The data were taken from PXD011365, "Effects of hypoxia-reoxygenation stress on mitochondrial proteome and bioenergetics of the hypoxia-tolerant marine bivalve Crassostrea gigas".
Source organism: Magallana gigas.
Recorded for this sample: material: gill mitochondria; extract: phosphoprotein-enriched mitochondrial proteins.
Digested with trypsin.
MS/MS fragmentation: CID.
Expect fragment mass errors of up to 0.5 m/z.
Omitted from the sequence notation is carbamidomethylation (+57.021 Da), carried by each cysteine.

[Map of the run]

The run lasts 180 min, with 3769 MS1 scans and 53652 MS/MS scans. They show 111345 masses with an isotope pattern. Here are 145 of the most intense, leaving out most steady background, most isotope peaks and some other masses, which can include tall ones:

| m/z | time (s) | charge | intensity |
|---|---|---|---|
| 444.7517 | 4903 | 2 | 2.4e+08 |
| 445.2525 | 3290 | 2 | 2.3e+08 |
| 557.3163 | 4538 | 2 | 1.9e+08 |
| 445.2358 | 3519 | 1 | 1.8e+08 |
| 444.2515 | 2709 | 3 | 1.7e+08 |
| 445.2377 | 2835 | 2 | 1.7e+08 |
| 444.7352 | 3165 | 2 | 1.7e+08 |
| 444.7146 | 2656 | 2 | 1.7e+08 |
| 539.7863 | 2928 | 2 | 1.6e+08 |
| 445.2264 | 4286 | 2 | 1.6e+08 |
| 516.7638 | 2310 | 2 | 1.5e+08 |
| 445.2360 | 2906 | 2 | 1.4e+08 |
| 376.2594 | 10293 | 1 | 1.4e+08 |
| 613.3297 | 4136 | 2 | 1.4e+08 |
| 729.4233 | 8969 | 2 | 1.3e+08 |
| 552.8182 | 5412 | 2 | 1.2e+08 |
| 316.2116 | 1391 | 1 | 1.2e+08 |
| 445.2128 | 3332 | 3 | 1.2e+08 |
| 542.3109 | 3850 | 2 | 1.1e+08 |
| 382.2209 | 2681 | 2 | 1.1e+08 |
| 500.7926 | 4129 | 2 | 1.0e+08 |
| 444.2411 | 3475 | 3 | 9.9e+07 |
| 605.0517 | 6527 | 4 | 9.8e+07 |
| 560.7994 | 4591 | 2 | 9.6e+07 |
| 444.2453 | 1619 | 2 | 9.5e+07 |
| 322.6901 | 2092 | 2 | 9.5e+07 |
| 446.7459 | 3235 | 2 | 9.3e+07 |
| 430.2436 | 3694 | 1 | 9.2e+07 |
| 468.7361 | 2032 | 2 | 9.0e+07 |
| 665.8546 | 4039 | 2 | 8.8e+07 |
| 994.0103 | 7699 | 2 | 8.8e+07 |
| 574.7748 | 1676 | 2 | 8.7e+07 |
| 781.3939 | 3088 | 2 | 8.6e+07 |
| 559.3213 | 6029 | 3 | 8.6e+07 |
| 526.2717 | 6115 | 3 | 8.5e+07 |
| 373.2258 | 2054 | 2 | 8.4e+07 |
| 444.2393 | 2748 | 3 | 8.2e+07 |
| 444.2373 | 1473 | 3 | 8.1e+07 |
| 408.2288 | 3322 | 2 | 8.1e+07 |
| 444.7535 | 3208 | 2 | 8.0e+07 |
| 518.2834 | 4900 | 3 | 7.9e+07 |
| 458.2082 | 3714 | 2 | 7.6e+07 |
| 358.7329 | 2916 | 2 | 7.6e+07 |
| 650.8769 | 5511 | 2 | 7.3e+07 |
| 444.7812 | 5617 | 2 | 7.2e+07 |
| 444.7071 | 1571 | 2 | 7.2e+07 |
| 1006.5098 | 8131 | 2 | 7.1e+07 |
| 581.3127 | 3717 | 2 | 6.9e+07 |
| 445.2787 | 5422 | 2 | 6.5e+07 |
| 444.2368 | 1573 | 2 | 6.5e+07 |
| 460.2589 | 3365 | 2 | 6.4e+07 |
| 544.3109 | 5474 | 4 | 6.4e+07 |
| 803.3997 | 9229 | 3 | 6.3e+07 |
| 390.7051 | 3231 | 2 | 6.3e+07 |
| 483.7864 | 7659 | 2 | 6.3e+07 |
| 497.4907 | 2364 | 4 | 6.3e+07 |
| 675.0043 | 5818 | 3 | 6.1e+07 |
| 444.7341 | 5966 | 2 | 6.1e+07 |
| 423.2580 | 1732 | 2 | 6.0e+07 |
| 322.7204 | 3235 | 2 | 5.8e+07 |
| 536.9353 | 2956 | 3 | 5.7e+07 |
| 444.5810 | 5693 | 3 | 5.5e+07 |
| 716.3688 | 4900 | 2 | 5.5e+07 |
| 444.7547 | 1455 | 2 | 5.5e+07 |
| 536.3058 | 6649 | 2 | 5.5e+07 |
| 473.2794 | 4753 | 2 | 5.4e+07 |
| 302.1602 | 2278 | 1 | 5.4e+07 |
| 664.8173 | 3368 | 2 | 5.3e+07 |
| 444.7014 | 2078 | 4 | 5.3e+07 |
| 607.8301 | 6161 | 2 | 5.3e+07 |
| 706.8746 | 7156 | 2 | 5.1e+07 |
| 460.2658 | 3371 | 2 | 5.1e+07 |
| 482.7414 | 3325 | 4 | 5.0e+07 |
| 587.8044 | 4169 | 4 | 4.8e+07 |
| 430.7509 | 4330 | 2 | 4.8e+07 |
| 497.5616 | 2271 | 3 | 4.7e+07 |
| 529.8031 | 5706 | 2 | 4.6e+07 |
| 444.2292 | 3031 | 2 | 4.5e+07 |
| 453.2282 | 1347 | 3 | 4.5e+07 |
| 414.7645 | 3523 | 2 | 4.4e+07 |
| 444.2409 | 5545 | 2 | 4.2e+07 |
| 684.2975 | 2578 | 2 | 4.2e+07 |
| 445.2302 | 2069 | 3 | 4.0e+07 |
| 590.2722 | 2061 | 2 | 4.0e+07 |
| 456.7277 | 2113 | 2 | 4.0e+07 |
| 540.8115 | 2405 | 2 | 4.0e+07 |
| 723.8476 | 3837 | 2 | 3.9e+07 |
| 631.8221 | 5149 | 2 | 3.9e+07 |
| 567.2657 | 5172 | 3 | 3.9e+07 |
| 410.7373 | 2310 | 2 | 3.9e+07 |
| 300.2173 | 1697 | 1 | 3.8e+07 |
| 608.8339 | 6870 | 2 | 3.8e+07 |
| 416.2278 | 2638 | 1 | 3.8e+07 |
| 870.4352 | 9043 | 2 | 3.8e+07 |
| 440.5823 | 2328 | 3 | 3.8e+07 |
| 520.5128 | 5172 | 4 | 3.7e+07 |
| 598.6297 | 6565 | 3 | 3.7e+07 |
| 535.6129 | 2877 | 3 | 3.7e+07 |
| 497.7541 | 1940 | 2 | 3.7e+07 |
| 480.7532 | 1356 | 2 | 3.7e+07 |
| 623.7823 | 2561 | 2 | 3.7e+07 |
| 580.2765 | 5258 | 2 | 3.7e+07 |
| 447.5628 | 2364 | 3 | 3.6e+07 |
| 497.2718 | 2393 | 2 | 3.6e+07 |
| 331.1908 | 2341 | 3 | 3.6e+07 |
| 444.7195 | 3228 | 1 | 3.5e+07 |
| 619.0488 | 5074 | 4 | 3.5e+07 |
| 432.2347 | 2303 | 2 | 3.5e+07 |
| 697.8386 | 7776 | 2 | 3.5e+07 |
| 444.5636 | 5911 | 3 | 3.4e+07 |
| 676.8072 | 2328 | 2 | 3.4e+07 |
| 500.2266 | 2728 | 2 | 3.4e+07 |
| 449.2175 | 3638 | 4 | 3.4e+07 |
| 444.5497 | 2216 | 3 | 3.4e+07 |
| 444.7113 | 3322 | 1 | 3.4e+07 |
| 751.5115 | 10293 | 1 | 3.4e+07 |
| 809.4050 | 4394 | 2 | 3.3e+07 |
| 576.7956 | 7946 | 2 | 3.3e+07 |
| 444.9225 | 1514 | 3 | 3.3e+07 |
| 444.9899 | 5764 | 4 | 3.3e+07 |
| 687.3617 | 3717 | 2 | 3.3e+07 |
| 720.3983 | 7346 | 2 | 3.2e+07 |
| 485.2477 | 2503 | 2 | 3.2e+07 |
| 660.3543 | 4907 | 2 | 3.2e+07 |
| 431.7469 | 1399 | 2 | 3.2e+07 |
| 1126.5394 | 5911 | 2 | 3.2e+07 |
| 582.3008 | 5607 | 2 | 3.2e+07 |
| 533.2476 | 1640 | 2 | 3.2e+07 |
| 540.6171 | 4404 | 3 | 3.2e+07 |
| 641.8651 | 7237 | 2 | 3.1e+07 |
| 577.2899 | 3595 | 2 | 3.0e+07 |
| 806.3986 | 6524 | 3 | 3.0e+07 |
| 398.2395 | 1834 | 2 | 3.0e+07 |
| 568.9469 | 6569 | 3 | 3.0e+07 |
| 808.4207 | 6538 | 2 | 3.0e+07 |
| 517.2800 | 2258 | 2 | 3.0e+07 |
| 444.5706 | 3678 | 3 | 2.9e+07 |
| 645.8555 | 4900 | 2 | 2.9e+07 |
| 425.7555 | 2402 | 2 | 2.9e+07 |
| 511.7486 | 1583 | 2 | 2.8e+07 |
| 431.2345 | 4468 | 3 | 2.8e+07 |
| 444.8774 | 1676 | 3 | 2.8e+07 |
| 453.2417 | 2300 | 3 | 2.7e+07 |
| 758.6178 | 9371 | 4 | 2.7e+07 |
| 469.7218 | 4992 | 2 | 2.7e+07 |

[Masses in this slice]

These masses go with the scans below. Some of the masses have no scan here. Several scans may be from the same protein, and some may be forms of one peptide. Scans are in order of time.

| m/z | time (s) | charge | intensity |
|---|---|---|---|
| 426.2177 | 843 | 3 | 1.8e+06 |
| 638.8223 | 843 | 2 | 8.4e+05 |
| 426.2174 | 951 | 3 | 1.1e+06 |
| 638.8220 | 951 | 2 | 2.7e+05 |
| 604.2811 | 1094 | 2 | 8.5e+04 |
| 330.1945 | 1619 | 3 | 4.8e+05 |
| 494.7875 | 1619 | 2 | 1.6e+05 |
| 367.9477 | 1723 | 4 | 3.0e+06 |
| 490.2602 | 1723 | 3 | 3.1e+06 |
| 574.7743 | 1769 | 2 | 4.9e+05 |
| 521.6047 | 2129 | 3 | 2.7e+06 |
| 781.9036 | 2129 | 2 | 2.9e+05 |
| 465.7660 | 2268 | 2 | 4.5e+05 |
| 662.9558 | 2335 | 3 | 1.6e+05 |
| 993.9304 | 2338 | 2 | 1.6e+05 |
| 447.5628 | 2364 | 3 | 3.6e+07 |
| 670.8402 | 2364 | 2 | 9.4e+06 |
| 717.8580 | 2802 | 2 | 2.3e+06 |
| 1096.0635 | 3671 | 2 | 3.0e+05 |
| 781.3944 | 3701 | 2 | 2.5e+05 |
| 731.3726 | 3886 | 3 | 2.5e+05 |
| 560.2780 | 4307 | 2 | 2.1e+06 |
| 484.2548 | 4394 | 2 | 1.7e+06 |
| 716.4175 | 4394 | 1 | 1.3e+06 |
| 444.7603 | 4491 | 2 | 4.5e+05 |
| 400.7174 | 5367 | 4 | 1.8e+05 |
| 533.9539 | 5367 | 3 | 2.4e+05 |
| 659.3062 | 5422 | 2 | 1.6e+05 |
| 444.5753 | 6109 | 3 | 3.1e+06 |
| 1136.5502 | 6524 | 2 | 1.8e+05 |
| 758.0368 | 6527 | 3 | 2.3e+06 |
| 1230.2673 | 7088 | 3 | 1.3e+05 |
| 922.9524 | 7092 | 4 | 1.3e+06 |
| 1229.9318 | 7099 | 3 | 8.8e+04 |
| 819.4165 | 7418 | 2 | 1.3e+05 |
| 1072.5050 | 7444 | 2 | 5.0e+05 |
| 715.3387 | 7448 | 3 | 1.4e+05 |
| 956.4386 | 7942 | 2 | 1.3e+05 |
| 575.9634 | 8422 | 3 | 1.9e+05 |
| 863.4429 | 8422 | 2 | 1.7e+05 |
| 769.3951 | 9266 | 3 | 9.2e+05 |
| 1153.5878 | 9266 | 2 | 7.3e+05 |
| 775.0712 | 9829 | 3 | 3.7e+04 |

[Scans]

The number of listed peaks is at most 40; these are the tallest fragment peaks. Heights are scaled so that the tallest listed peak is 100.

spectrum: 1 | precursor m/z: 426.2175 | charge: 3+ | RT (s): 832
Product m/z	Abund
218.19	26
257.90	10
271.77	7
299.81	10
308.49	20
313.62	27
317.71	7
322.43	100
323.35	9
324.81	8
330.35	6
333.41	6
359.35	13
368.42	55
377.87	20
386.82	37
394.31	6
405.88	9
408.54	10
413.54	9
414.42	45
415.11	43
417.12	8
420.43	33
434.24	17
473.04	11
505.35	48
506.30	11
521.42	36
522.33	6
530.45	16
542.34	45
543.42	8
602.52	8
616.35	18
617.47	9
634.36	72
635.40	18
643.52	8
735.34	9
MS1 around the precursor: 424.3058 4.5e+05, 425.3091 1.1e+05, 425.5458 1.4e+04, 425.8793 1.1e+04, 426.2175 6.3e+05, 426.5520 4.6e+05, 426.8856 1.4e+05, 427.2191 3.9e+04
Possible peptides:
#1 KDGQITEATDAK (confidence 0.99)
Protein: ATP synthase subunit alpha (CGI_10024501, K1R6Z7, Magallana gigas)
Matched peaks: b6++ (322.43); y6+ (634.36); y7++ (368.42); y5+ (505.35); b5+ (542.34); b7++ (386.82); b10-H2O++ (521.42); precursor-H2O+++ (420.43); y2+ (218.19); b7-H2O++ (377.87); y6-H2O+ (616.35); y6+ isotope (635.40); y4+ (434.24); b10++ (530.45); y7-H2O++ (359.35); y5+ isotope (506.30); b9++ (473.04); y6-H2O+ isotope (617.47); y7+ (735.34); b5+ isotope (543.42); b6+ (643.52); y6++ (317.71); b5++ (271.77); y3+ (333.41)

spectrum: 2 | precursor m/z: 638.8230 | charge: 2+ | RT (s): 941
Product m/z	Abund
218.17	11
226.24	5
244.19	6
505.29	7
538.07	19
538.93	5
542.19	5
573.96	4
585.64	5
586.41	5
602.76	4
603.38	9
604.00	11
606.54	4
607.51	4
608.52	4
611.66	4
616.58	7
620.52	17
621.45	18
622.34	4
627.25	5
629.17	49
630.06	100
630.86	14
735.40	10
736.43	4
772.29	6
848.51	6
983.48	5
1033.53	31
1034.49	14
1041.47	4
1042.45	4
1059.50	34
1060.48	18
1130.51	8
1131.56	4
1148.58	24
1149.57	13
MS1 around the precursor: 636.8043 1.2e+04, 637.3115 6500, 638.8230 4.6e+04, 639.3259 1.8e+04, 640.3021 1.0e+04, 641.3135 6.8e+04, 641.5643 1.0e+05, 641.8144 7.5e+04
The same neutral mass as scan 1, in a different charge state, but 2 min later. The peaks in common include scan 1's b5+, y2+, y5+ and y7+.
Possible peptides:
#1 KDGQITEATDAK (confidence 0.99)
Protein: ATP synthase subunit alpha (CGI_10024501, K1R6Z7, Magallana gigas)
Matched peaks: precursor-H2O++ (630.06); b10+ (1059.50); y10+ (1033.53); y11+ (1148.58); b10+ isotope (1060.48); y10+ isotope (1034.49); y11+ isotope (1149.57); y2+ (218.17); y7+ (735.40); b11+ (1130.51); y5+ (505.29); y8+ (848.51); b7+ (772.29); b2+ (244.19); b5+ (542.19); b2-H2O+ (226.24); b10-NH3+ (1042.45); b10-H2O+ (1041.47); y7+ isotope (736.43)

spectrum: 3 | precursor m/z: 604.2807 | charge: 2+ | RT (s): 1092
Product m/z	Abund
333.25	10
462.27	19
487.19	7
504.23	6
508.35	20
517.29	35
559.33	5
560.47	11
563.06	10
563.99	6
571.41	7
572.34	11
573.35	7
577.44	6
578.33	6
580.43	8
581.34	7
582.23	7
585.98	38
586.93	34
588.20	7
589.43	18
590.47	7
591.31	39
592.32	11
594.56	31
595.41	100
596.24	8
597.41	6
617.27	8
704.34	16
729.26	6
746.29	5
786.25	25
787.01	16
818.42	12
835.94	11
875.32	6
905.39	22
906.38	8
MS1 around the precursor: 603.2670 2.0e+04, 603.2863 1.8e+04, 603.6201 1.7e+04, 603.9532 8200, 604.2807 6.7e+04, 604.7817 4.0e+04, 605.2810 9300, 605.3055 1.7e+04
Possible peptides:
#1 SSQSNLEETGR (confidence 0.99)
Protein: ATP synthase subunit alpha (CGI_10024501, K1R6Z7, Magallana gigas)
Matched peaks: precursor-H2O++ (595.41); y5+ (591.31); y9++ (517.29); y8+ (905.39); y9-H2O++ (508.35); y4+ (462.27); y6+ (704.34); y7+ (818.42); y5+ isotope (592.32); y3+ (333.25); y8+ isotope (906.38); b6+ (617.27); b5-NH3+ (487.19); b5+ (504.23); b8+ (875.32); b7-NH3+ (729.26); b7+ (746.29)

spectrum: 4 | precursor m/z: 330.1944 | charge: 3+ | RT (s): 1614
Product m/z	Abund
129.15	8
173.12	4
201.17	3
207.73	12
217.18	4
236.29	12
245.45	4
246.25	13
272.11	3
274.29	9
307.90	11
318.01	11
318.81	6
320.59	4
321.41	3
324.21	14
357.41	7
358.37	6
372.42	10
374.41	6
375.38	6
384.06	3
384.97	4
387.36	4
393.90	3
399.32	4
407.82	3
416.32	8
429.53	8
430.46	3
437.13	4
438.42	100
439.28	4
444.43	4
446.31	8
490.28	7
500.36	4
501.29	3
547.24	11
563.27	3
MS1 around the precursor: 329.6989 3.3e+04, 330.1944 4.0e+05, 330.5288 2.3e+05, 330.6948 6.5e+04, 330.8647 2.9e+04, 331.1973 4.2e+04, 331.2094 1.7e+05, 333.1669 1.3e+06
Possible peptides:
#1 IKSLGDEVK (confidence 0.99)
Protein: PDZ domain-containing protein (A0A8W8MQE5, Magallana gigas)
Matched peaks: y8++ (438.42); precursor-H2O+++ (324.21); y2+ (246.25); y5+ (547.24); b6++ (307.90); b7++ (372.42); y5++ (274.29); y4+ (490.28); y7++ (374.41)

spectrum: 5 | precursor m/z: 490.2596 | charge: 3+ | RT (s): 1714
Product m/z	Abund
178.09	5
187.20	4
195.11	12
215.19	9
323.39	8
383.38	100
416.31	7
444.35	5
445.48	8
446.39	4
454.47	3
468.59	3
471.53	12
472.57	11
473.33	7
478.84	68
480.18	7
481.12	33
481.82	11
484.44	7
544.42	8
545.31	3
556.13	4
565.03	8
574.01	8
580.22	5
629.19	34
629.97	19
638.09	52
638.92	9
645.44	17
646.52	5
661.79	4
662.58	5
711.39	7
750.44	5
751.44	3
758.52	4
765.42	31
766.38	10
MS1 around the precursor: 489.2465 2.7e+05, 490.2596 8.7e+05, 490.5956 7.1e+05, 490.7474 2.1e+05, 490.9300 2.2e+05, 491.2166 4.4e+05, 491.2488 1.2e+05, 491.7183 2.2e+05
Possible peptides:
#1 GHQQEMLTQIRK (confidence 0.99)
Protein: ATP synthase subunit alpha (CGI_10024501, K1R6Z7, Magallana gigas)
Matched peaks: y9+++ (383.38); y10++ (638.09); y5+ (645.44); b2+ (195.11); y11+++ (471.53); y9++ (574.01); y4+ (544.42); y7++ (445.48); b6+ (711.39); y3+ (416.31); b5+ (580.22); y5+ isotope (646.52); y6+ (758.52); b11++ (661.79); y4+ isotope (545.31)

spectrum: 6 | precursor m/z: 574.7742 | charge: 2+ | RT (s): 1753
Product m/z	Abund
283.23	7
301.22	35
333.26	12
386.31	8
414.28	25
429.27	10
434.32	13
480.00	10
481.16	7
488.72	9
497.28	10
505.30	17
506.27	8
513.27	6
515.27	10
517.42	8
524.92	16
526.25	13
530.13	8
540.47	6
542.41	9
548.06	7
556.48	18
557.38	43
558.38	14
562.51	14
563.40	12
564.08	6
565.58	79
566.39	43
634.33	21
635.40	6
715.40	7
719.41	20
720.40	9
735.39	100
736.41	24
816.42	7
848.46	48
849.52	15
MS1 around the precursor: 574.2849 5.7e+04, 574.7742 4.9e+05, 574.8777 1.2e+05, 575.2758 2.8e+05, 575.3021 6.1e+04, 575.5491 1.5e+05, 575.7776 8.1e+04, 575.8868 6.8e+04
Compared with scan 1, the neutral mass is about 128.10 Da lighter. Shared peaks include scan 1's y3+, y4+, y5+, y6+ and y7+. Moved by the same mass: that scan's b5+ to 414.28 (b4+ here), b6+ to 515.27 (b5+ here).
Possible peptides:
#1 DGQITEATDAK (confidence 0.99)
Protein: ATP synthase subunit alpha (CGI_10024501, K1R6Z7, Magallana gigas)
Matched peaks: y7+ (735.39); precursor-H2O++ (565.58); y8+ (848.46); b3+ (301.22); b4+ (414.28); y7+ isotope (736.41); y6+ (634.33); y5+ (505.30); y8+ isotope (849.52); y4+ (434.32); y3+ (333.26); b5+ (515.27); b5-H2O+ (497.28); y9++ (488.72); y10++ (517.42); y5+ isotope (506.27); a4+ (386.31); b7+ (715.40); b3-H2O+ (283.23); b8+ (816.42); y6+ isotope (635.40)

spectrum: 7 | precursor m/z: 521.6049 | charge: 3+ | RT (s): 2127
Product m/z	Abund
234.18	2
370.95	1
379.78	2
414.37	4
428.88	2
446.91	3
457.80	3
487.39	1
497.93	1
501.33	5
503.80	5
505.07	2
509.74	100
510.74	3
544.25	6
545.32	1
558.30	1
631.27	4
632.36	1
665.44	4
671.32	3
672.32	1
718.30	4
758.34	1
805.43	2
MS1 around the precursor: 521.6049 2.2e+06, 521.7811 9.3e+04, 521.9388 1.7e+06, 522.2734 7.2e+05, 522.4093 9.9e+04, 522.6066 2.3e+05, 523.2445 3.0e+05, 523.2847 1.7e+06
Possible peptides:
#1 KNDISISSSSPNVSK (confidence 0.99)
Protein: PDZ domain-containing protein (A0A8W8MQE5, Magallana gigas)
Matched peaks: y5+ (544.25); b10-H2O++ (501.33); b13++ (665.44); y7+ (718.30); b8-H2O++ (414.37); y6+ (631.27); y9++ (446.91); b9-H2O++ (457.80); b6+ (671.32); y6+ isotope (632.36); b7+ (758.34); y5+ isotope (545.32); b6+ isotope (672.32)

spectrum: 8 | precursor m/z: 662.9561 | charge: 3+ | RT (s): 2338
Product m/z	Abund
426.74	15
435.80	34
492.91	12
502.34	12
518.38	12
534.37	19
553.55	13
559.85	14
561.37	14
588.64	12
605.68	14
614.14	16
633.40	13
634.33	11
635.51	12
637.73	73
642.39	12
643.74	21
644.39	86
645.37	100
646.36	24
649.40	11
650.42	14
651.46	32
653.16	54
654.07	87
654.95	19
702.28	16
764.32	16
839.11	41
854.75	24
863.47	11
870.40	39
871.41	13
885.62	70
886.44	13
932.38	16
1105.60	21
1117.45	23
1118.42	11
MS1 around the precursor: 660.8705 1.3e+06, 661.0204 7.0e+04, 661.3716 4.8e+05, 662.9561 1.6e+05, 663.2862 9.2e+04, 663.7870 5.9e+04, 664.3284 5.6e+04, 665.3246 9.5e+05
Possible peptides:
#1 VAEDSAETEANPEPQEDR (confidence 0.90)
Protein: PDZ domain-containing protein (A0A8W8MQE5, Magallana gigas)
Matched peaks: y5+ (644.39); y7+ (870.40); y7++ (435.80); b11+ (1117.45); y11++ (643.74); b9+ (932.38); b7+ (702.28); y7+ isotope (871.41); y8++ (492.91); b10++ or b5+ (502.34); b11+ isotope (1118.42)

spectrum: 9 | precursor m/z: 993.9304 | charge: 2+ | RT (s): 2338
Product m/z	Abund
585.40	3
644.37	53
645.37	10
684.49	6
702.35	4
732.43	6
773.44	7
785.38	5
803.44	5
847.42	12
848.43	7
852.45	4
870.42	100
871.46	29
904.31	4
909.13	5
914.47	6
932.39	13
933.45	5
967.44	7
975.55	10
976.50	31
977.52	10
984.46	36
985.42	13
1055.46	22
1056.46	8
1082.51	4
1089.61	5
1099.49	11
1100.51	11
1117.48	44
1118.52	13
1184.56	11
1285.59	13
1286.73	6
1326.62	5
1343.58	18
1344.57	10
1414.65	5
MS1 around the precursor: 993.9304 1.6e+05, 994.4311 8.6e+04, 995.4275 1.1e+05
Same neutral mass as scan 8, at another charge and at about the same time. Recurring here: that scan's b7+, b9+, b11+, y5+ and y7+.
Possible peptides:
#1 VAEDSAETEANPEPQEDR (confidence 0.99)
Protein: PDZ domain-containing protein (A0A8W8MQE5, Magallana gigas)
Matched peaks: y7+ (870.42); y5+ (644.37); b11+ (1117.48); y8+ (984.46); y7+ isotope (871.46); y9+ (1055.46); b13+ (1343.58); b11+ isotope (1118.52); y11+ (1285.59); b9+ (932.39); b11-H2O+ (1099.49); y10+ (1184.56); y5+ isotope (645.37); b13+ isotope (1344.57); y9+ isotope (1056.46); y8-NH3+ (967.44); y6+ (773.44); b9-H2O+ (914.47); y11+ isotope (1286.73); b8-H2O+ (785.38); y12+ (1414.65); y16++ (909.13); b8+ (803.44); b13-NH3+ (1326.62); b9+ isotope (933.45); y7-H2O+ (852.45); b7+ (702.35)

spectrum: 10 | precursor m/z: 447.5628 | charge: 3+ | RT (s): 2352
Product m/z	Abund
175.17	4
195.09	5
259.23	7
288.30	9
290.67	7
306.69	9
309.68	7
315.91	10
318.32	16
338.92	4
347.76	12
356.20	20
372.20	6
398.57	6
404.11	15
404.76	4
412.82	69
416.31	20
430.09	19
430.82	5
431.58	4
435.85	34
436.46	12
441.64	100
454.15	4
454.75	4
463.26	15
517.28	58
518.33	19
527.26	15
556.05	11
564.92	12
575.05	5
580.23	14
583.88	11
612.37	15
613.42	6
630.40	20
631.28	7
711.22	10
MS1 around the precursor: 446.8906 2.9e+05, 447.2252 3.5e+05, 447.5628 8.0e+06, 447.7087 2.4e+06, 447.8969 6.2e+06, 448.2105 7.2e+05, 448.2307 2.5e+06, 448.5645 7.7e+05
Compared with scan 5, the neutral mass is about 128.09 Da lighter. The peaks in common include that scan's b2+, b5+ and b6+. Moved by the same mass: that scan's y3+ to 288.30 (y2+ here), y4+ to 416.31 (y3+ here), y5+ to 517.28 (y4+ here), y6+ to 630.40 (y5+ here).
Possible peptides:
#1 GHQQEMLTQIR (confidence 0.99)
Protein: ATP synthase subunit alpha (CGI_10024501, K1R6Z7, Magallana gigas)
Matched peaks: precursor-H2O+++ (441.64); b7++ (412.82); y4+ (517.28); b6++ (356.20); y3+ (416.31); y5+ (630.40); y4+ isotope (518.33); b9++ (527.26); y5-H2O+ (612.37); b8++ (463.26); b5+ (580.23); y9-H2O++ (564.92); b10++ (583.88); b6+ (711.22); y5++ (315.91); y5-H2O++ (306.69); y2+ (288.30); b5++ (290.67); y5+ isotope (631.28); y4++ (259.23); y5-H2O+ isotope (613.42); y6-H2O++ (372.20); b2+ (195.09); y1+ (175.17)

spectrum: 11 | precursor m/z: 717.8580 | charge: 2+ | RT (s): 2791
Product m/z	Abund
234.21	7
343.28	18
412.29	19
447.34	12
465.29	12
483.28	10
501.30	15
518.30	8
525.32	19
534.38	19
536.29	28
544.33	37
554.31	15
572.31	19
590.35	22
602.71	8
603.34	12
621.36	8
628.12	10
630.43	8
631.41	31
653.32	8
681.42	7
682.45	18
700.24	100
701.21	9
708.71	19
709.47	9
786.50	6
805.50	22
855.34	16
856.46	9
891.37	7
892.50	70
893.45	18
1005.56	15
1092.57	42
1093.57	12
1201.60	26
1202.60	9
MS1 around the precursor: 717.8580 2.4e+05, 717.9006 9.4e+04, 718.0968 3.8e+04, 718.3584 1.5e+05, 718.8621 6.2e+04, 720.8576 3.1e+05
Compared with scan 7, this peptide measures about 128.09 Da lighter. Recurring here: scan 7's y5+ and y6+. Shifted by that mass: scan 7's b7+ to 630.43 (b6+ here).
Possible peptides:
#1 NDISISSSSPNVSK (confidence 0.99)
Protein: PDZ domain-containing protein (A0A8W8MQE5, Magallana gigas)
Matched peaks: y9+ (892.50); y11+ (1092.57); y5+ (544.33); y6+ (631.41); b12+ (1201.60); y8+ (805.50); b4-H2O+ (412.29); b5-H2O+ (525.32); precursor-H2O++ (708.71); b3+ (343.28); y9+ isotope (893.45); y10+ (1005.56); y4+ (447.34); y11+ isotope (1093.57); y12++ (603.34); b12+ isotope (1202.60); b6+ (630.43); y2+ (234.21); b9+ (891.37); b8-H2O+ (786.50)

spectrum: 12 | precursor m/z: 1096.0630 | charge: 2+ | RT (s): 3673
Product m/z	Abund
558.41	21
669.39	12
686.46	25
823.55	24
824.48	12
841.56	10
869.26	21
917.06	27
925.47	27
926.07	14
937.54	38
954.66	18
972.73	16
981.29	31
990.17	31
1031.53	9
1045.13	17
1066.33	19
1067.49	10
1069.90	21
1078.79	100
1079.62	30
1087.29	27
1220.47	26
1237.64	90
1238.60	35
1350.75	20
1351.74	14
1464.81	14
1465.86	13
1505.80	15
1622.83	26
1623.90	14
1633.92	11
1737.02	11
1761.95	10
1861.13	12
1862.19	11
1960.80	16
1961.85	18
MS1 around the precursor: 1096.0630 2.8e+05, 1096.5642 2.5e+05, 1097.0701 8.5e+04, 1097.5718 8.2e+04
Possible peptides:
#1 IVEINGTNIGNENHQQVVGR (confidence 0.99)
Protein: PDZ domain-containing protein (A0A8W8MQE5, Magallana gigas)
Matched peaks: y11+ (1237.64); y8+ (937.54); y11+ isotope (1238.60); y18++ (990.17); y17++ (925.47); precursor-H2O++ (1087.29); y15+ (1622.83); y6+ (686.46); y7+ (823.55); y16++ (869.26); y5+ (558.41); y12+ (1350.75); b9+ (954.66); b14+ (1505.80); y15+ isotope (1623.90); y13+ (1464.81); y13+ isotope (1465.86); y6-NH3+ (669.39); b15+ (1633.92); y16+ (1737.02); b8+ (841.56); b16+ (1761.95)

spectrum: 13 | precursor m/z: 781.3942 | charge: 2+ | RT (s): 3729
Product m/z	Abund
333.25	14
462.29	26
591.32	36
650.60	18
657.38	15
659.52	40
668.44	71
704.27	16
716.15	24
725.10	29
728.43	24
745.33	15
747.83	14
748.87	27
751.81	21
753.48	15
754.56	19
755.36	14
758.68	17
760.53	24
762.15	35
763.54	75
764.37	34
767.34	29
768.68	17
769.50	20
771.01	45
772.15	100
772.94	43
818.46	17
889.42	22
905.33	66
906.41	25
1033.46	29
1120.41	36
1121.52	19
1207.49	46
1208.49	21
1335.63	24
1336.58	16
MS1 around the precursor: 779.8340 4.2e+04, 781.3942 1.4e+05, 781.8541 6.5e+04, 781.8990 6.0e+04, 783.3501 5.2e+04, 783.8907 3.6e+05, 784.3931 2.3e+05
Against scan 3, the neutral mass is about 354.23 Da heavier. The peaks in common include that scan's y3+, y4+, y5+, y6+, y7+ and y8+.
Possible peptides:
#1 ILGASSQSNLEETGR (confidence 0.99)
Protein: ATP synthase subunit alpha (CGI_10024501, K1R6Z7, Magallana gigas)
Matched peaks: precursor-H2O++ (772.15); y13++ (668.44); y8+ (905.33); y11+ (1207.49); y10+ (1120.41); y5+ (591.32); y14++ (725.10); y9+ (1033.46); y4+ (462.29); y8+ isotope (906.41); y13+ (1335.63); y11+ isotope (1208.49); y10+ isotope (1121.52); y7+ (818.46); y13+ isotope (1336.58); y6+ (704.27); b7+ (657.38); y3+ (333.25)

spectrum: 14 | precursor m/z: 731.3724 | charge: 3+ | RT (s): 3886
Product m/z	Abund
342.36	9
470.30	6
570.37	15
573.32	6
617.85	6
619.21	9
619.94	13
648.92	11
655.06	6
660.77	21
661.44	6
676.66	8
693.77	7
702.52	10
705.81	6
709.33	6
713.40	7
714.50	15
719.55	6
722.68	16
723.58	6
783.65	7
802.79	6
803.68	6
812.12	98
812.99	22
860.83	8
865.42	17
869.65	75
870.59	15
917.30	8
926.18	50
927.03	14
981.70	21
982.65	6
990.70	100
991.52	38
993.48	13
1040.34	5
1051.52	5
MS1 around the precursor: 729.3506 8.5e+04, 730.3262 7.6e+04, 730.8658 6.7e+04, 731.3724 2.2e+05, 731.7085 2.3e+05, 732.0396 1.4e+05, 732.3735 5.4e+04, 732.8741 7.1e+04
Possible peptides:
#1 IVEIN[Deamidated]GTNIGNENHQQVVGR (confidence 0.60)
#2 IVEINGTNIGN[Deamidated]ENHQQVVGR (confidence 0.10)
#3 IVEINGTNIGNEN[Deamidated]HQQVVGR (confidence 0.05)
#4 IVEINGTNIGNENHQ[Deamidated]QVVGR (confidence 0.05)
Protein: PDZ domain-containing protein (A0A8W8MQE5, Magallana gigas), if the peptide is right
Matched peaks, assuming the first: y18++ (990.70); y15++ (812.12); y16++ (869.65); y17++ (926.18); y18+++ (660.77); b5+ (570.37); b3+ (342.36); y11++ or b12-H2O++ (619.21); y14++ (783.65); y17+++ (617.85); y19++ (1040.34)

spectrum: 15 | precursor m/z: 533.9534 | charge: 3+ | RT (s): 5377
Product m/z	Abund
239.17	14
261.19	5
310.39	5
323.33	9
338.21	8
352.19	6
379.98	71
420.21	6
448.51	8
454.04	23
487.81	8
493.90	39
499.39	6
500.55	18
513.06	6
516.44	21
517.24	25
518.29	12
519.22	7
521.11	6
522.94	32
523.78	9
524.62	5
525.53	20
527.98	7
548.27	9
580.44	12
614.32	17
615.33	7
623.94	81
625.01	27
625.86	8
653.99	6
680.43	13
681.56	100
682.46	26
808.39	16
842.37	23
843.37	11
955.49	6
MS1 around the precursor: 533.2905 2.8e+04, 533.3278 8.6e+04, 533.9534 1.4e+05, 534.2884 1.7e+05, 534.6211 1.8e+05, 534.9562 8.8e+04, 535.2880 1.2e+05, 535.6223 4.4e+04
Possible peptides:
#1 THLFDLDIKDQVR (confidence 0.99)
Protein: Bis(5'-adenosyl)-triphosphatase (A0A8W8LRK2, Magallana gigas)
Matched peaks: y11++ (681.56); y6++ (379.98); y8++ (493.90); y4+ (517.24); b7+ (842.37); y12+++ (500.55); b5+ (614.32); b2+ (239.17); b7+ isotope (843.37); y5++ (323.33); b5+ isotope (615.33); precursor-H2O+++ (527.98); b3+ (352.19); b8+ (955.49)

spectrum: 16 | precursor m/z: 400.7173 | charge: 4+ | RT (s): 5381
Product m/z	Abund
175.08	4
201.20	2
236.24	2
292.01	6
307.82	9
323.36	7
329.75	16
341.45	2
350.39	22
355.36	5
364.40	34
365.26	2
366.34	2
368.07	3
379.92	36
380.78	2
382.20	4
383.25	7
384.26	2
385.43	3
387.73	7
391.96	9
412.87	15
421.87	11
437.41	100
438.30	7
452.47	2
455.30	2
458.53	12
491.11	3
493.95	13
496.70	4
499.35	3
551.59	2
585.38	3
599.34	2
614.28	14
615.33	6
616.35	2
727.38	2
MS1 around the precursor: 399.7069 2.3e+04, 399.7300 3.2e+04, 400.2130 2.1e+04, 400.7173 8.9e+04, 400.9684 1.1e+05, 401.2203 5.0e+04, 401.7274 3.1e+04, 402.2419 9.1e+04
Same neutral mass as scan 15, at another charge and at about the same time. Shared peaks include scan 15's b5+, y5++, y6++ and y8++.
Possible peptides:
#1 THLFDLDIKDQVR (confidence 0.99)
Protein: Bis(5'-adenosyl)-triphosphatase (A0A8W8LRK2, Magallana gigas)
Matched peaks: y7++ (437.41); y6++ (379.92); b6++ (364.40); y8+++ (329.75); b7-H2O++ (412.87); b5+ (614.28); y8++ (493.95); b7++ (421.87); b5++ (307.82); y5++ (323.36); b5+ isotope (615.33); y1+ (175.08); b6+ (727.38)

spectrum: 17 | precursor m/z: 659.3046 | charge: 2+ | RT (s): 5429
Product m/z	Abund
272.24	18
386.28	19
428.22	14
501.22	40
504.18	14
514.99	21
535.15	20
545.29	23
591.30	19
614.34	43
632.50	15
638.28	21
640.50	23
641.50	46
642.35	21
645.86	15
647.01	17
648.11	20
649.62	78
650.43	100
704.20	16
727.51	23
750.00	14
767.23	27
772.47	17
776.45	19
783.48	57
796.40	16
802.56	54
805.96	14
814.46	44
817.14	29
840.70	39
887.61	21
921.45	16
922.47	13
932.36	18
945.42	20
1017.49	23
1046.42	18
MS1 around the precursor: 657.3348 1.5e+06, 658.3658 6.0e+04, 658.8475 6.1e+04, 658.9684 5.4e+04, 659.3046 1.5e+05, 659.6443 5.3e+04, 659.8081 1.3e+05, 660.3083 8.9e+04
Possible peptides:
#1 GEDAMSLLDNPR (confidence 0.90)
Protein: CDK5 regulatory subunit-associated protein 3 (CGI_10023802, K1PYW7, Magallana gigas)
Matched peaks: precursor-H2O++ (650.43); y7+ (814.46); y5+ (614.34); y4+ (501.22); y6+ (727.51); y8+ (945.42); b6+ (591.30); y3+ (386.28); b9+ (932.36); y2+ (272.24); b10+ (1046.42); y7-H2O+ (796.40); b7+ (704.20); b5+ (504.18)

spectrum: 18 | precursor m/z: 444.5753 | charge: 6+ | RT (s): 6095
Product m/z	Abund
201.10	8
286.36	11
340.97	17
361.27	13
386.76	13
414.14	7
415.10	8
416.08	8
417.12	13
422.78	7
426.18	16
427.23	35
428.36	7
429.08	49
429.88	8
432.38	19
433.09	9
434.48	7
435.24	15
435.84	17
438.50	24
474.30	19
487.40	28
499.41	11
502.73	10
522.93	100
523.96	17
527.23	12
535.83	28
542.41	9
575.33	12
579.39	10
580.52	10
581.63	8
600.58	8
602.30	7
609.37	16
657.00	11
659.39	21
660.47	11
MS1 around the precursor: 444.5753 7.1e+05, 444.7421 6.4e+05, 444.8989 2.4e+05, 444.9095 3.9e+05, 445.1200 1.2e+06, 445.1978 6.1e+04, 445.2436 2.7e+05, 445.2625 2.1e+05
Possible peptides: none found

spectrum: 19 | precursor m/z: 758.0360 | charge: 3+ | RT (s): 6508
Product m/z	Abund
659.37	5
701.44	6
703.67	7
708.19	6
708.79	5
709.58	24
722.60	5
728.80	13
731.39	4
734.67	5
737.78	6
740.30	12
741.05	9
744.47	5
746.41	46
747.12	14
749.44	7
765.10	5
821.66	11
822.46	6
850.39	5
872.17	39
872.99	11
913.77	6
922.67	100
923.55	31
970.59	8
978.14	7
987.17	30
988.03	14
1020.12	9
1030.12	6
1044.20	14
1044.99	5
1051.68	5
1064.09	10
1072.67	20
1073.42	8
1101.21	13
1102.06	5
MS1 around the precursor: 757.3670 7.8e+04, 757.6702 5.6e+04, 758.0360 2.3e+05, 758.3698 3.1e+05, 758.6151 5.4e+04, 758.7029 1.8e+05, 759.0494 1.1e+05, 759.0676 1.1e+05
Possible peptides:
#1 AGGNETTLLVVDSEADDYFKK (confidence 0.99)
Protein: PDZ domain-containing protein (A0A8W8MQE5, Magallana gigas)
Matched peaks: y16++ (922.67); y15++ (872.17); y17++ (987.17); y19++ (1072.67); y18++ (1044.20); y20++ (1101.21); y14++ (821.66); y13++ (765.10); b8+ (744.47)

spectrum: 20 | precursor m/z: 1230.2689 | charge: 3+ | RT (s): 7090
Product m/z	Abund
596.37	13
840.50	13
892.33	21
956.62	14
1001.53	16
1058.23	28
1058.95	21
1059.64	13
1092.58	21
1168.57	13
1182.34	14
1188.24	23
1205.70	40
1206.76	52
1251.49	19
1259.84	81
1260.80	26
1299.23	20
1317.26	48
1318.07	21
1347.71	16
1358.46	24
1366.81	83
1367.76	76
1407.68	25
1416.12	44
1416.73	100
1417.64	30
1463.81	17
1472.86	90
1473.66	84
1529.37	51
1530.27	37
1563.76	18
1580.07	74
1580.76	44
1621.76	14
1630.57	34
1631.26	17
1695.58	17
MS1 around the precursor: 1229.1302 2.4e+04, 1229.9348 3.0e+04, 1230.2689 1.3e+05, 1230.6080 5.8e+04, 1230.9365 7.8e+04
Possible peptides:
#1 AGGNETTLLVVDSEADDYFKKNDISISSSSPNVSK isolated at M+1 (confidence 0.55)
#2 AGGNETTLLVVDSEADDYFKKN[Deamidated]DISISSSSPNVSK (confidence 0.30)
Protein: PDZ domain-containing protein (A0A8W8MQE5, Magallana gigas)
Matched peaks, assuming the first: y27++ (1472.86); y25++ (1366.81); y23++ (1259.84); y29++ (1580.07); y28++ or b29++ (1529.37); y24++ (1317.26); y26++ (1416.12); y12+ (1205.70); y30++ (1630.57); y11+ (1092.58); y9+ (892.33); y19++ (1058.95); b30-H2O++ (1563.76); y27-H2O++ (1463.81); b10+ (956.62); y32+++ (1168.57); b9-NH3+ or y23+++ (840.50)

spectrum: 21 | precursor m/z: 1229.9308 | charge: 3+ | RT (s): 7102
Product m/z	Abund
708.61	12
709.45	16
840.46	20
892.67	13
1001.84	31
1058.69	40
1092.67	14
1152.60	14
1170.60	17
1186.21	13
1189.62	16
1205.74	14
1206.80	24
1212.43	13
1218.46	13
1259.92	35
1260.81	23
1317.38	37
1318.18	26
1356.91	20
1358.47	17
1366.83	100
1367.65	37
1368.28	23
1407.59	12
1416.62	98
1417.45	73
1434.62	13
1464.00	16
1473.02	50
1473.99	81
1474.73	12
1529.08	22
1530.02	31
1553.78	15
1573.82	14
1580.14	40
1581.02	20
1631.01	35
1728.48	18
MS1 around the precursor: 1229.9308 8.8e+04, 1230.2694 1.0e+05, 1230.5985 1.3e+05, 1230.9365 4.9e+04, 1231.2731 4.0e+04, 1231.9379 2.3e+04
Possible peptides:
#1 AGGNETTLLVVDSEADDYFKKNDISISSSSPNVSK (confidence 0.90)
Protein: PDZ domain-containing protein (A0A8W8MQE5, Magallana gigas)
Matched peaks: y25++ (1366.83); y26++ (1416.62); y27++ (1473.02); y19++ (1058.69); y29++ (1580.14); y24++ (1317.38); y23++ (1259.92); b29++ or y28++ (1529.08); b9-NH3+ or y23+++ (840.46); b12+ (1170.60); y12+ (1205.74); b12-H2O+ or b33+++ (1152.60); y11+ (1092.67); y14+ (1434.62); y9+ (892.67)

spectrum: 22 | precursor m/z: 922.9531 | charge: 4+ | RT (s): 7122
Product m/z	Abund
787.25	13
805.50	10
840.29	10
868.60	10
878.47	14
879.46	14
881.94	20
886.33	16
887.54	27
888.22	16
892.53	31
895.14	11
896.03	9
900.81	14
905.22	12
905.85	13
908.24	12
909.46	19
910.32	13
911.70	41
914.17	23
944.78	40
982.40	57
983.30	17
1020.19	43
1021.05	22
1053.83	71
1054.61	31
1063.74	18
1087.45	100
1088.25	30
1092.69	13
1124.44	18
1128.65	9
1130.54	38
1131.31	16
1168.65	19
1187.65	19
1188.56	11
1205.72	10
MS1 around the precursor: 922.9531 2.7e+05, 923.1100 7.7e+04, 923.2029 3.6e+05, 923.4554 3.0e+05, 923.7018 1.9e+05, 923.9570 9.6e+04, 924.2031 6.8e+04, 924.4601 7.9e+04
Possible peptides:
#1 AGGNETTLLVVDSEADDYFKKNDISISSSSPNVSK isolated at M+1 (confidence 0.85)
Protein: PDZ domain-containing protein (A0A8W8MQE5, Magallana gigas)
Matched peaks: y30+++ (1087.45); y29+++ (1053.83); y27+++ (982.40); y28+++ or b29+++ (1020.19); y25+++ (911.70); y26+++ (944.78); y31+++ (1130.54); y9+ (892.53); y12-H2O+ or y33+++ (1187.65); b20++ (1063.74); y11+ (1092.69); y12+ (1205.72); y8+ (805.50)

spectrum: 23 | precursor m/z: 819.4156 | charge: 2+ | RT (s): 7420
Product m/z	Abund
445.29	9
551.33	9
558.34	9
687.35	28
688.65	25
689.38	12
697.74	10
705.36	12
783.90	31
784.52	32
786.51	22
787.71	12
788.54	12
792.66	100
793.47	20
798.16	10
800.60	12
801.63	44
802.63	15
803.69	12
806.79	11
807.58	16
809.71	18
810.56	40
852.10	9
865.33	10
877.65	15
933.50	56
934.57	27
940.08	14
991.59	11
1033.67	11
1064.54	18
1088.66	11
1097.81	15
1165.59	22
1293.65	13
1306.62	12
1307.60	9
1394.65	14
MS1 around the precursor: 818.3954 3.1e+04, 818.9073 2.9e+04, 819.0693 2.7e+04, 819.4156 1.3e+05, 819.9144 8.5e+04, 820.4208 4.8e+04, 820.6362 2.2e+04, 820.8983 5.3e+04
Possible peptides:
#1 NETQTMFVEILNAK (confidence 0.99)
Protein: BAI1-associated protein 3 (CGI_10020917, K1PNI3, Magallana gigas)
Matched peaks: y8+ (933.50); precursor-H2O++ (810.56); y6+ (687.35); y8+ isotope (934.57); y10+ (1165.59); y7+ (786.51); y9+ (1064.54); y12+ (1394.65); y11+ (1293.65); b6+ (705.36); b11+ (1306.62); b11+ isotope (1307.60); y4+ (445.29); y5+ (558.34)

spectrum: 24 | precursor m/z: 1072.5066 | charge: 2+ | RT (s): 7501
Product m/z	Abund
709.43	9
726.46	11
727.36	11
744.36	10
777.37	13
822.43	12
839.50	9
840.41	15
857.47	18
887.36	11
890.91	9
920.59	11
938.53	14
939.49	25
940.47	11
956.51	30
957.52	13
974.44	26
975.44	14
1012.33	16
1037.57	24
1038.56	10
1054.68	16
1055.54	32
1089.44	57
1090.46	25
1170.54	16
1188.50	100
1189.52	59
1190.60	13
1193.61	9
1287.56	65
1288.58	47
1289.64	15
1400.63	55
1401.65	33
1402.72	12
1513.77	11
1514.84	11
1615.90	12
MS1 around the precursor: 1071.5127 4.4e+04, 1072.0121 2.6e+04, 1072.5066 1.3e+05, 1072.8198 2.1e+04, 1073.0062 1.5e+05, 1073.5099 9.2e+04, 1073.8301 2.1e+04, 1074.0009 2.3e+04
Possible peptides:
#1 AGGNETTLLVVDSEADDYFK (confidence 0.90)
Protein: PDZ domain-containing protein (A0A8W8MQE5, Magallana gigas)
Matched peaks: y10+ (1188.50); y11+ (1287.56); y10+ isotope (1189.52); y9+ (1089.44); y12+ (1400.63); y11+ isotope (1288.58); y12+ isotope (1401.65); b11+ (1055.54); b10+ (956.51); y8+ (974.44); y9+ isotope (1090.46); b10-NH3+ (939.49); b11-H2O+ (1037.57); b9+ (857.47); b12+ or y10-H2O+ (1170.54); b9-NH3+ (840.41); y8+ isotope (975.44); b10-H2O+ (938.53); b10+ isotope (957.52); b10-NH3+ isotope (940.47); y7+ (887.36); b8-H2O+ (726.46); y13+ isotope (1514.84); y13+ (1513.77); b8+ (744.36); b9-H2O+ (839.50)

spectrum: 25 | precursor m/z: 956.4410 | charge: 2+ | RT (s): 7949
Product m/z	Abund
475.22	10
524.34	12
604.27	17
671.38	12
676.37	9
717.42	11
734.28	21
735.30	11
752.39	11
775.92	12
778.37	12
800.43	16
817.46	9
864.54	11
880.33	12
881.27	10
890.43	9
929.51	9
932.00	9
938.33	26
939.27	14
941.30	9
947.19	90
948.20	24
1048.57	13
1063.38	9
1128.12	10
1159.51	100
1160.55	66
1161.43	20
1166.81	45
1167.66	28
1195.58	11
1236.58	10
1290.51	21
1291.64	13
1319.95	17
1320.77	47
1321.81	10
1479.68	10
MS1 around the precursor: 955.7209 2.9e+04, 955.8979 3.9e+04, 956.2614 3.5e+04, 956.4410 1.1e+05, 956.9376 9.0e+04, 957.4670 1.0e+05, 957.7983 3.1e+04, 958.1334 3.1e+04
Possible peptides:
#1 EVAAFAQFGSDLDQATQN (confidence 0.60)
Protein: ATP synthase subunit alpha (CGI_10024501, K1R6Z7, Magallana gigas), if the peptide is right
Matched peaks: precursor-H2O++ (947.19); y10+ (1048.57); y11+ (1195.58); b8+ (864.54); b7+ (717.42); b12+ (1236.58); b14+ (1479.68); y6+ (676.37)

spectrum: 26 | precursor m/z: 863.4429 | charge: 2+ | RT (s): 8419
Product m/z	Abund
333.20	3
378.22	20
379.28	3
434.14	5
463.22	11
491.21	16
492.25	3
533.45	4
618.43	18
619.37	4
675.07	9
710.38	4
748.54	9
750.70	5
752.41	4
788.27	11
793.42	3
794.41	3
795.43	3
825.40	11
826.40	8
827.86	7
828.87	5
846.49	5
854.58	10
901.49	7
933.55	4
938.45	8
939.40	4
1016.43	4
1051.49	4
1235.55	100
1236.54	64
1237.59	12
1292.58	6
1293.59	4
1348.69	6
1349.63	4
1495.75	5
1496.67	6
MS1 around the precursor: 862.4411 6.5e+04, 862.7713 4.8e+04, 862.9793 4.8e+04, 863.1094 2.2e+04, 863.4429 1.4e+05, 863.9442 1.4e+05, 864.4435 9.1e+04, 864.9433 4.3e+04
Possible peptides:
#1 MVFLPEAIDYIGETK (confidence 0.99)
Protein: Bis(5'-adenosyl)-triphosphatase (A0A8W8LRK2, Magallana gigas)
Matched peaks: y11+ (1235.55); y11+ isotope (1236.54); b3+ (378.22); y11++ (618.43); b4+ (491.21); y7+ (825.40); a4+ (463.22); b7+ (788.27); precursor-H2O++ (854.58); y12++ (675.07); y13++ (748.54); y8+ (938.45); b8+ (901.49); b11+ (1292.58); y12+ (1348.69); y13+ isotope (1496.67); y13+ (1495.75); y4+ (434.14); b12+ (1349.63); y8+ isotope (939.40); y6+ (710.38); b11+ isotope (1293.59); b9+ (1016.43); b4+ isotope (492.25); b3+ isotope (379.28)

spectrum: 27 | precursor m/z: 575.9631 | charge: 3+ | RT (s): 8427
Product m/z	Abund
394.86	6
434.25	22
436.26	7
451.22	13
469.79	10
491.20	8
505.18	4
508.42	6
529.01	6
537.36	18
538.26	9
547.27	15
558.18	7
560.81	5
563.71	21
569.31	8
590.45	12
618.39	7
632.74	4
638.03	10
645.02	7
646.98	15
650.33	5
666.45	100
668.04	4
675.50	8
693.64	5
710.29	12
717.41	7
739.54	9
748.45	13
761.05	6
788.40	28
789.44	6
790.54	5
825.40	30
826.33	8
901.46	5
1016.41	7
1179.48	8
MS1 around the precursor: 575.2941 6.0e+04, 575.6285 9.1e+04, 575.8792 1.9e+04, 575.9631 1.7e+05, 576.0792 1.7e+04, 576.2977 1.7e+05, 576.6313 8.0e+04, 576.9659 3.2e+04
The same neutral mass as scan 26, in a different charge state and at about the same time. Shared peaks include that scan's b7+, b8+, b9+, y4+, y6+, y7+, y11++ and y13++.
Possible peptides:
#1 MVFLPEAIDYIGETK (confidence 0.99)
Protein: Bis(5'-adenosyl)-triphosphatase (A0A8W8LRK2, Magallana gigas)
Matched peaks: b12-H2O++ (666.45); y7+ (825.40); b7+ (788.40); y4+ (434.25); b11++ (646.98); y5+ (547.27); b8++ (451.22); y13++ (748.45); y6+ (710.29); b10++ (590.45); b11-H2O++ (638.03); y8++ (469.79); y13-H2O++ or b13++ (739.54); b10+ (1179.48); b12++ (675.50); b4+ (491.20); y7+ isotope (826.33); b6+ (717.41); b9+ (1016.41); y11++ (618.39); b7+ isotope (789.44); b7++ (394.86); b8+ (901.46); y10-H2O++ (560.81); y9++ (505.18)

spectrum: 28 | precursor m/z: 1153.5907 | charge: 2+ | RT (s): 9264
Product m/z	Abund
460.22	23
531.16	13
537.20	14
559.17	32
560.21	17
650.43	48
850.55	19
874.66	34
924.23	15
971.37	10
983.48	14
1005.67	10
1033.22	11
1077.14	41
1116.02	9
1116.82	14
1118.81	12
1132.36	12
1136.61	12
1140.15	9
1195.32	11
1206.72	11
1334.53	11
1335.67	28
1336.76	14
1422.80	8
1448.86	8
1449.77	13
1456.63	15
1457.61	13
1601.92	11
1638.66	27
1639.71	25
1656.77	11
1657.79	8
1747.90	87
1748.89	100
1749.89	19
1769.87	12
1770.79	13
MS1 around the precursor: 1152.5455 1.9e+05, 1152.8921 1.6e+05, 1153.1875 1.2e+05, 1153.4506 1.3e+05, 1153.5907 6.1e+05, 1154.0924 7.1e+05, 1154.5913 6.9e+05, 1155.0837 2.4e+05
Possible peptides:
#1 [Gln->pyro-Glu]-QGQYVPMAIEEQVTVIYAGVK (confidence 0.99)
Protein: ATP synthase subunit alpha (CGI_10024501, K1R6Z7, Magallana gigas)
Matched peaks: y16+ isotope (1748.89); y16+ (1747.90); y6+ (650.43); y16++ (874.66); b5+ (559.17); y12+ (1335.67); b15-H2O+ (1638.66); b4+ (460.22); y8+ (850.55); b13+ (1456.63); y17++ (924.23); y5+ (537.20); y12+ isotope (1336.76); b13+ isotope (1457.61); a5+ (531.16); b16+ isotope (1770.79); b16+ (1769.87); b15+ (1656.77); y11+ (1206.72); y18++ (1005.67); b9+ (971.37); y13+ (1448.86); b15+ isotope (1657.79)

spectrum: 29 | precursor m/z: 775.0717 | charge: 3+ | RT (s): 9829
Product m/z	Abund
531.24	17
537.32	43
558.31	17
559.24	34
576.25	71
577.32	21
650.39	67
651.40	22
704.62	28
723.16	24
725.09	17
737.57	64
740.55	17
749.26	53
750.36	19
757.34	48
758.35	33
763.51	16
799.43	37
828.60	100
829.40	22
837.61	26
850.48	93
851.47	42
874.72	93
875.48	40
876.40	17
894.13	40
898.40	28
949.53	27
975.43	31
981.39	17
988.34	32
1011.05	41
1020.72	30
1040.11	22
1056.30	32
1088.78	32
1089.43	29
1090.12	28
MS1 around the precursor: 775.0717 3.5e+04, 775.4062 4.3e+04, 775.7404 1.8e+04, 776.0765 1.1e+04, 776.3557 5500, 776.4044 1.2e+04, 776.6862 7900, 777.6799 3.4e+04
Relative to scan 28, the neutral mass is about 17.03 Da heavier. Shared peaks include that scan's y5+, y6+, y8+ and y16++. Moved by the same mass: that scan's b5+ to 576.25, b9+ to 988.34.
Possible peptides:
#1 QGQYVPMAIEEQVTVIYAGVK (confidence 0.90)
Protein: ATP synthase subunit alpha (CGI_10024501, K1R6Z7, Magallana gigas)
Matched peaks: b15-H2O++ (828.60); y8+ (850.48); y16++ (874.72); b5+ (576.25); y6+ (650.39); b13++ (737.57); y5+ (537.32); y8+ isotope (851.47); b18++ (1011.05); b16++ (894.13); b10++ (559.24); b9+ (988.34); b17++ (975.43); y9+ (949.53); b15++ (837.61); y6+ isotope (651.40); b5+ isotope (577.32); y13++ (725.09); b5-H2O+ (558.31)

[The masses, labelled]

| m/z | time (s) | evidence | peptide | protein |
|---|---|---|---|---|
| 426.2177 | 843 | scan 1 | KDGQITEATDAK | ATP synthase subunit alpha (K1R6Z7) |
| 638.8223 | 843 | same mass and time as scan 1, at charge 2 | KDGQITEATDAK | ATP synthase subunit alpha (K1R6Z7) |
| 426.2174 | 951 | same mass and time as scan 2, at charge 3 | KDGQITEATDAK | ATP synthase subunit alpha (K1R6Z7) |
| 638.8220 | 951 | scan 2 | KDGQITEATDAK | ATP synthase subunit alpha (K1R6Z7) |
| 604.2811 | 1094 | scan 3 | SSQSNLEETGR | ATP synthase subunit alpha (K1R6Z7) |
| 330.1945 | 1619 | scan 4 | IKSLGDEVK | PDZ domain-containing protein (A0A8W8MQE5) |
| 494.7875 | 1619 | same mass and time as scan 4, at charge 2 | IKSLGDEVK | PDZ domain-containing protein (A0A8W8MQE5) |
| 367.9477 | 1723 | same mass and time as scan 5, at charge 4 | GHQQEMLTQIRK | ATP synthase subunit alpha (K1R6Z7) |
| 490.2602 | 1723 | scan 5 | GHQQEMLTQIRK | ATP synthase subunit alpha (K1R6Z7) |
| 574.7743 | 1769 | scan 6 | DGQITEATDAK | ATP synthase subunit alpha (K1R6Z7) |
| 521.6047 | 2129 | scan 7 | KNDISISSSSPNVSK | PDZ domain-containing protein (A0A8W8MQE5) |
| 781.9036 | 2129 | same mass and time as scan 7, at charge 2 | KNDISISSSSPNVSK | PDZ domain-containing protein (A0A8W8MQE5) |
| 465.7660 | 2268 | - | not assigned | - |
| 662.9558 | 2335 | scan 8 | VAEDSAETEANPEPQEDR | PDZ domain-containing protein (A0A8W8MQE5) |
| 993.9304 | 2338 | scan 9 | VAEDSAETEANPEPQEDR | PDZ domain-containing protein (A0A8W8MQE5) |
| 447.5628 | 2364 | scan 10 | GHQQEMLTQIR | ATP synthase subunit alpha (K1R6Z7) |
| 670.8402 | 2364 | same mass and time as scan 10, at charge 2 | GHQQEMLTQIR | ATP synthase subunit alpha (K1R6Z7) |
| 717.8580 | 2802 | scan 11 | NDISISSSSPNVSK | PDZ domain-containing protein (A0A8W8MQE5) |
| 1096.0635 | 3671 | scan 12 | IVEINGTNIGNENHQQVVGR | PDZ domain-containing protein (A0A8W8MQE5) |
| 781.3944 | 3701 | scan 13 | ILGASSQSNLEETGR | ATP synthase subunit alpha (K1R6Z7) |
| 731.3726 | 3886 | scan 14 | IVEIN[Deamidated]GTNIGNENHQQVVGR (uncertain) | PDZ domain-containing protein (A0A8W8MQE5), if the peptide is right |
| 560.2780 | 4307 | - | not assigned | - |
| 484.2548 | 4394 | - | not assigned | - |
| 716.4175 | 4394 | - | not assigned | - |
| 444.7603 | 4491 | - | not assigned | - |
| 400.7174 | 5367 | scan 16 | THLFDLDIKDQVR | Bis(5'-adenosyl)-triphosphatase (A0A8W8LRK2) |
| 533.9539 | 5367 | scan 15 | THLFDLDIKDQVR | Bis(5'-adenosyl)-triphosphatase (A0A8W8LRK2) |
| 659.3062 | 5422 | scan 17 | GEDAMSLLDNPR | CDK5 regulatory subunit-associated protein 3 (K1PYW7) |
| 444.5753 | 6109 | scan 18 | not assigned | - |
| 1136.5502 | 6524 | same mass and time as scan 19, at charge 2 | AGGNETTLLVVDSEADDYFKK | PDZ domain-containing protein (A0A8W8MQE5) |
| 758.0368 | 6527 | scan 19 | AGGNETTLLVVDSEADDYFKK | PDZ domain-containing protein (A0A8W8MQE5) |
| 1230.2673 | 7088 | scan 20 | AGGNETTLLVVDSEADDYFKKNDISISSSSPNVSK isolated at M+1 (uncertain) | PDZ domain-containing protein (A0A8W8MQE5) |
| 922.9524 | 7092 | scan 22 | AGGNETTLLVVDSEADDYFKKNDISISSSSPNVSK isolated at M+1 | PDZ domain-containing protein (A0A8W8MQE5) |
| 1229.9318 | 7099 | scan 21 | AGGNETTLLVVDSEADDYFKKNDISISSSSPNVSK | PDZ domain-containing protein (A0A8W8MQE5) |
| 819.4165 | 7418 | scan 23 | NETQTMFVEILNAK | BAI1-associated protein 3 (K1PNI3) |
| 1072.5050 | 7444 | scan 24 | AGGNETTLLVVDSEADDYFK | PDZ domain-containing protein (A0A8W8MQE5) |
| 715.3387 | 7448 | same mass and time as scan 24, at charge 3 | AGGNETTLLVVDSEADDYFK | PDZ domain-containing protein (A0A8W8MQE5) |
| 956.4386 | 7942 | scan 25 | EVAAFAQFGSDLDQATQN (uncertain) | ATP synthase subunit alpha (K1R6Z7), if the peptide is right |
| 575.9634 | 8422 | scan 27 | MVFLPEAIDYIGETK | Bis(5'-adenosyl)-triphosphatase (A0A8W8LRK2) |
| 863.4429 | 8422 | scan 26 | MVFLPEAIDYIGETK | Bis(5'-adenosyl)-triphosphatase (A0A8W8LRK2) |
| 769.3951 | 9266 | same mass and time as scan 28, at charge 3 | [Gln->pyro-Glu]-QGQYVPMAIEEQVTVIYAGVK | ATP synthase subunit alpha (K1R6Z7) |
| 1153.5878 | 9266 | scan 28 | [Gln->pyro-Glu]-QGQYVPMAIEEQVTVIYAGVK | ATP synthase subunit alpha (K1R6Z7) |
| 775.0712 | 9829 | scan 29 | QGQYVPMAIEEQVTVIYAGVK | ATP synthase subunit alpha (K1R6Z7) |

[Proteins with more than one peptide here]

- Scans 1, 2, 3, 5, 6, 10, 13, 28 and 29: 7 peptides of ATP synthase subunit alpha (CGI_10024501, K1R6Z7, Magallana gigas). These scans cover residues 59-73, 474-494 and 518-540 of its 553 residues. Scan 25 may belong here too.
- Scans 4, 7, 8, 9, 11, 12, 19, 20, 21, 22 and 24: 8 peptides of PDZ domain-containing protein (A0A8W8MQE5, Magallana gigas). These scans cover residues 55-83, 119-136 and 281-315 of its 413 residues. Scan 14 may belong here too.
- Scans 15, 16, 26 and 27: 2 peptides of Bis(5'-adenosyl)-triphosphatase (A0A8W8LRK2, Magallana gigas). These scans cover residues 73-87 and 151-163 of its 469 residues.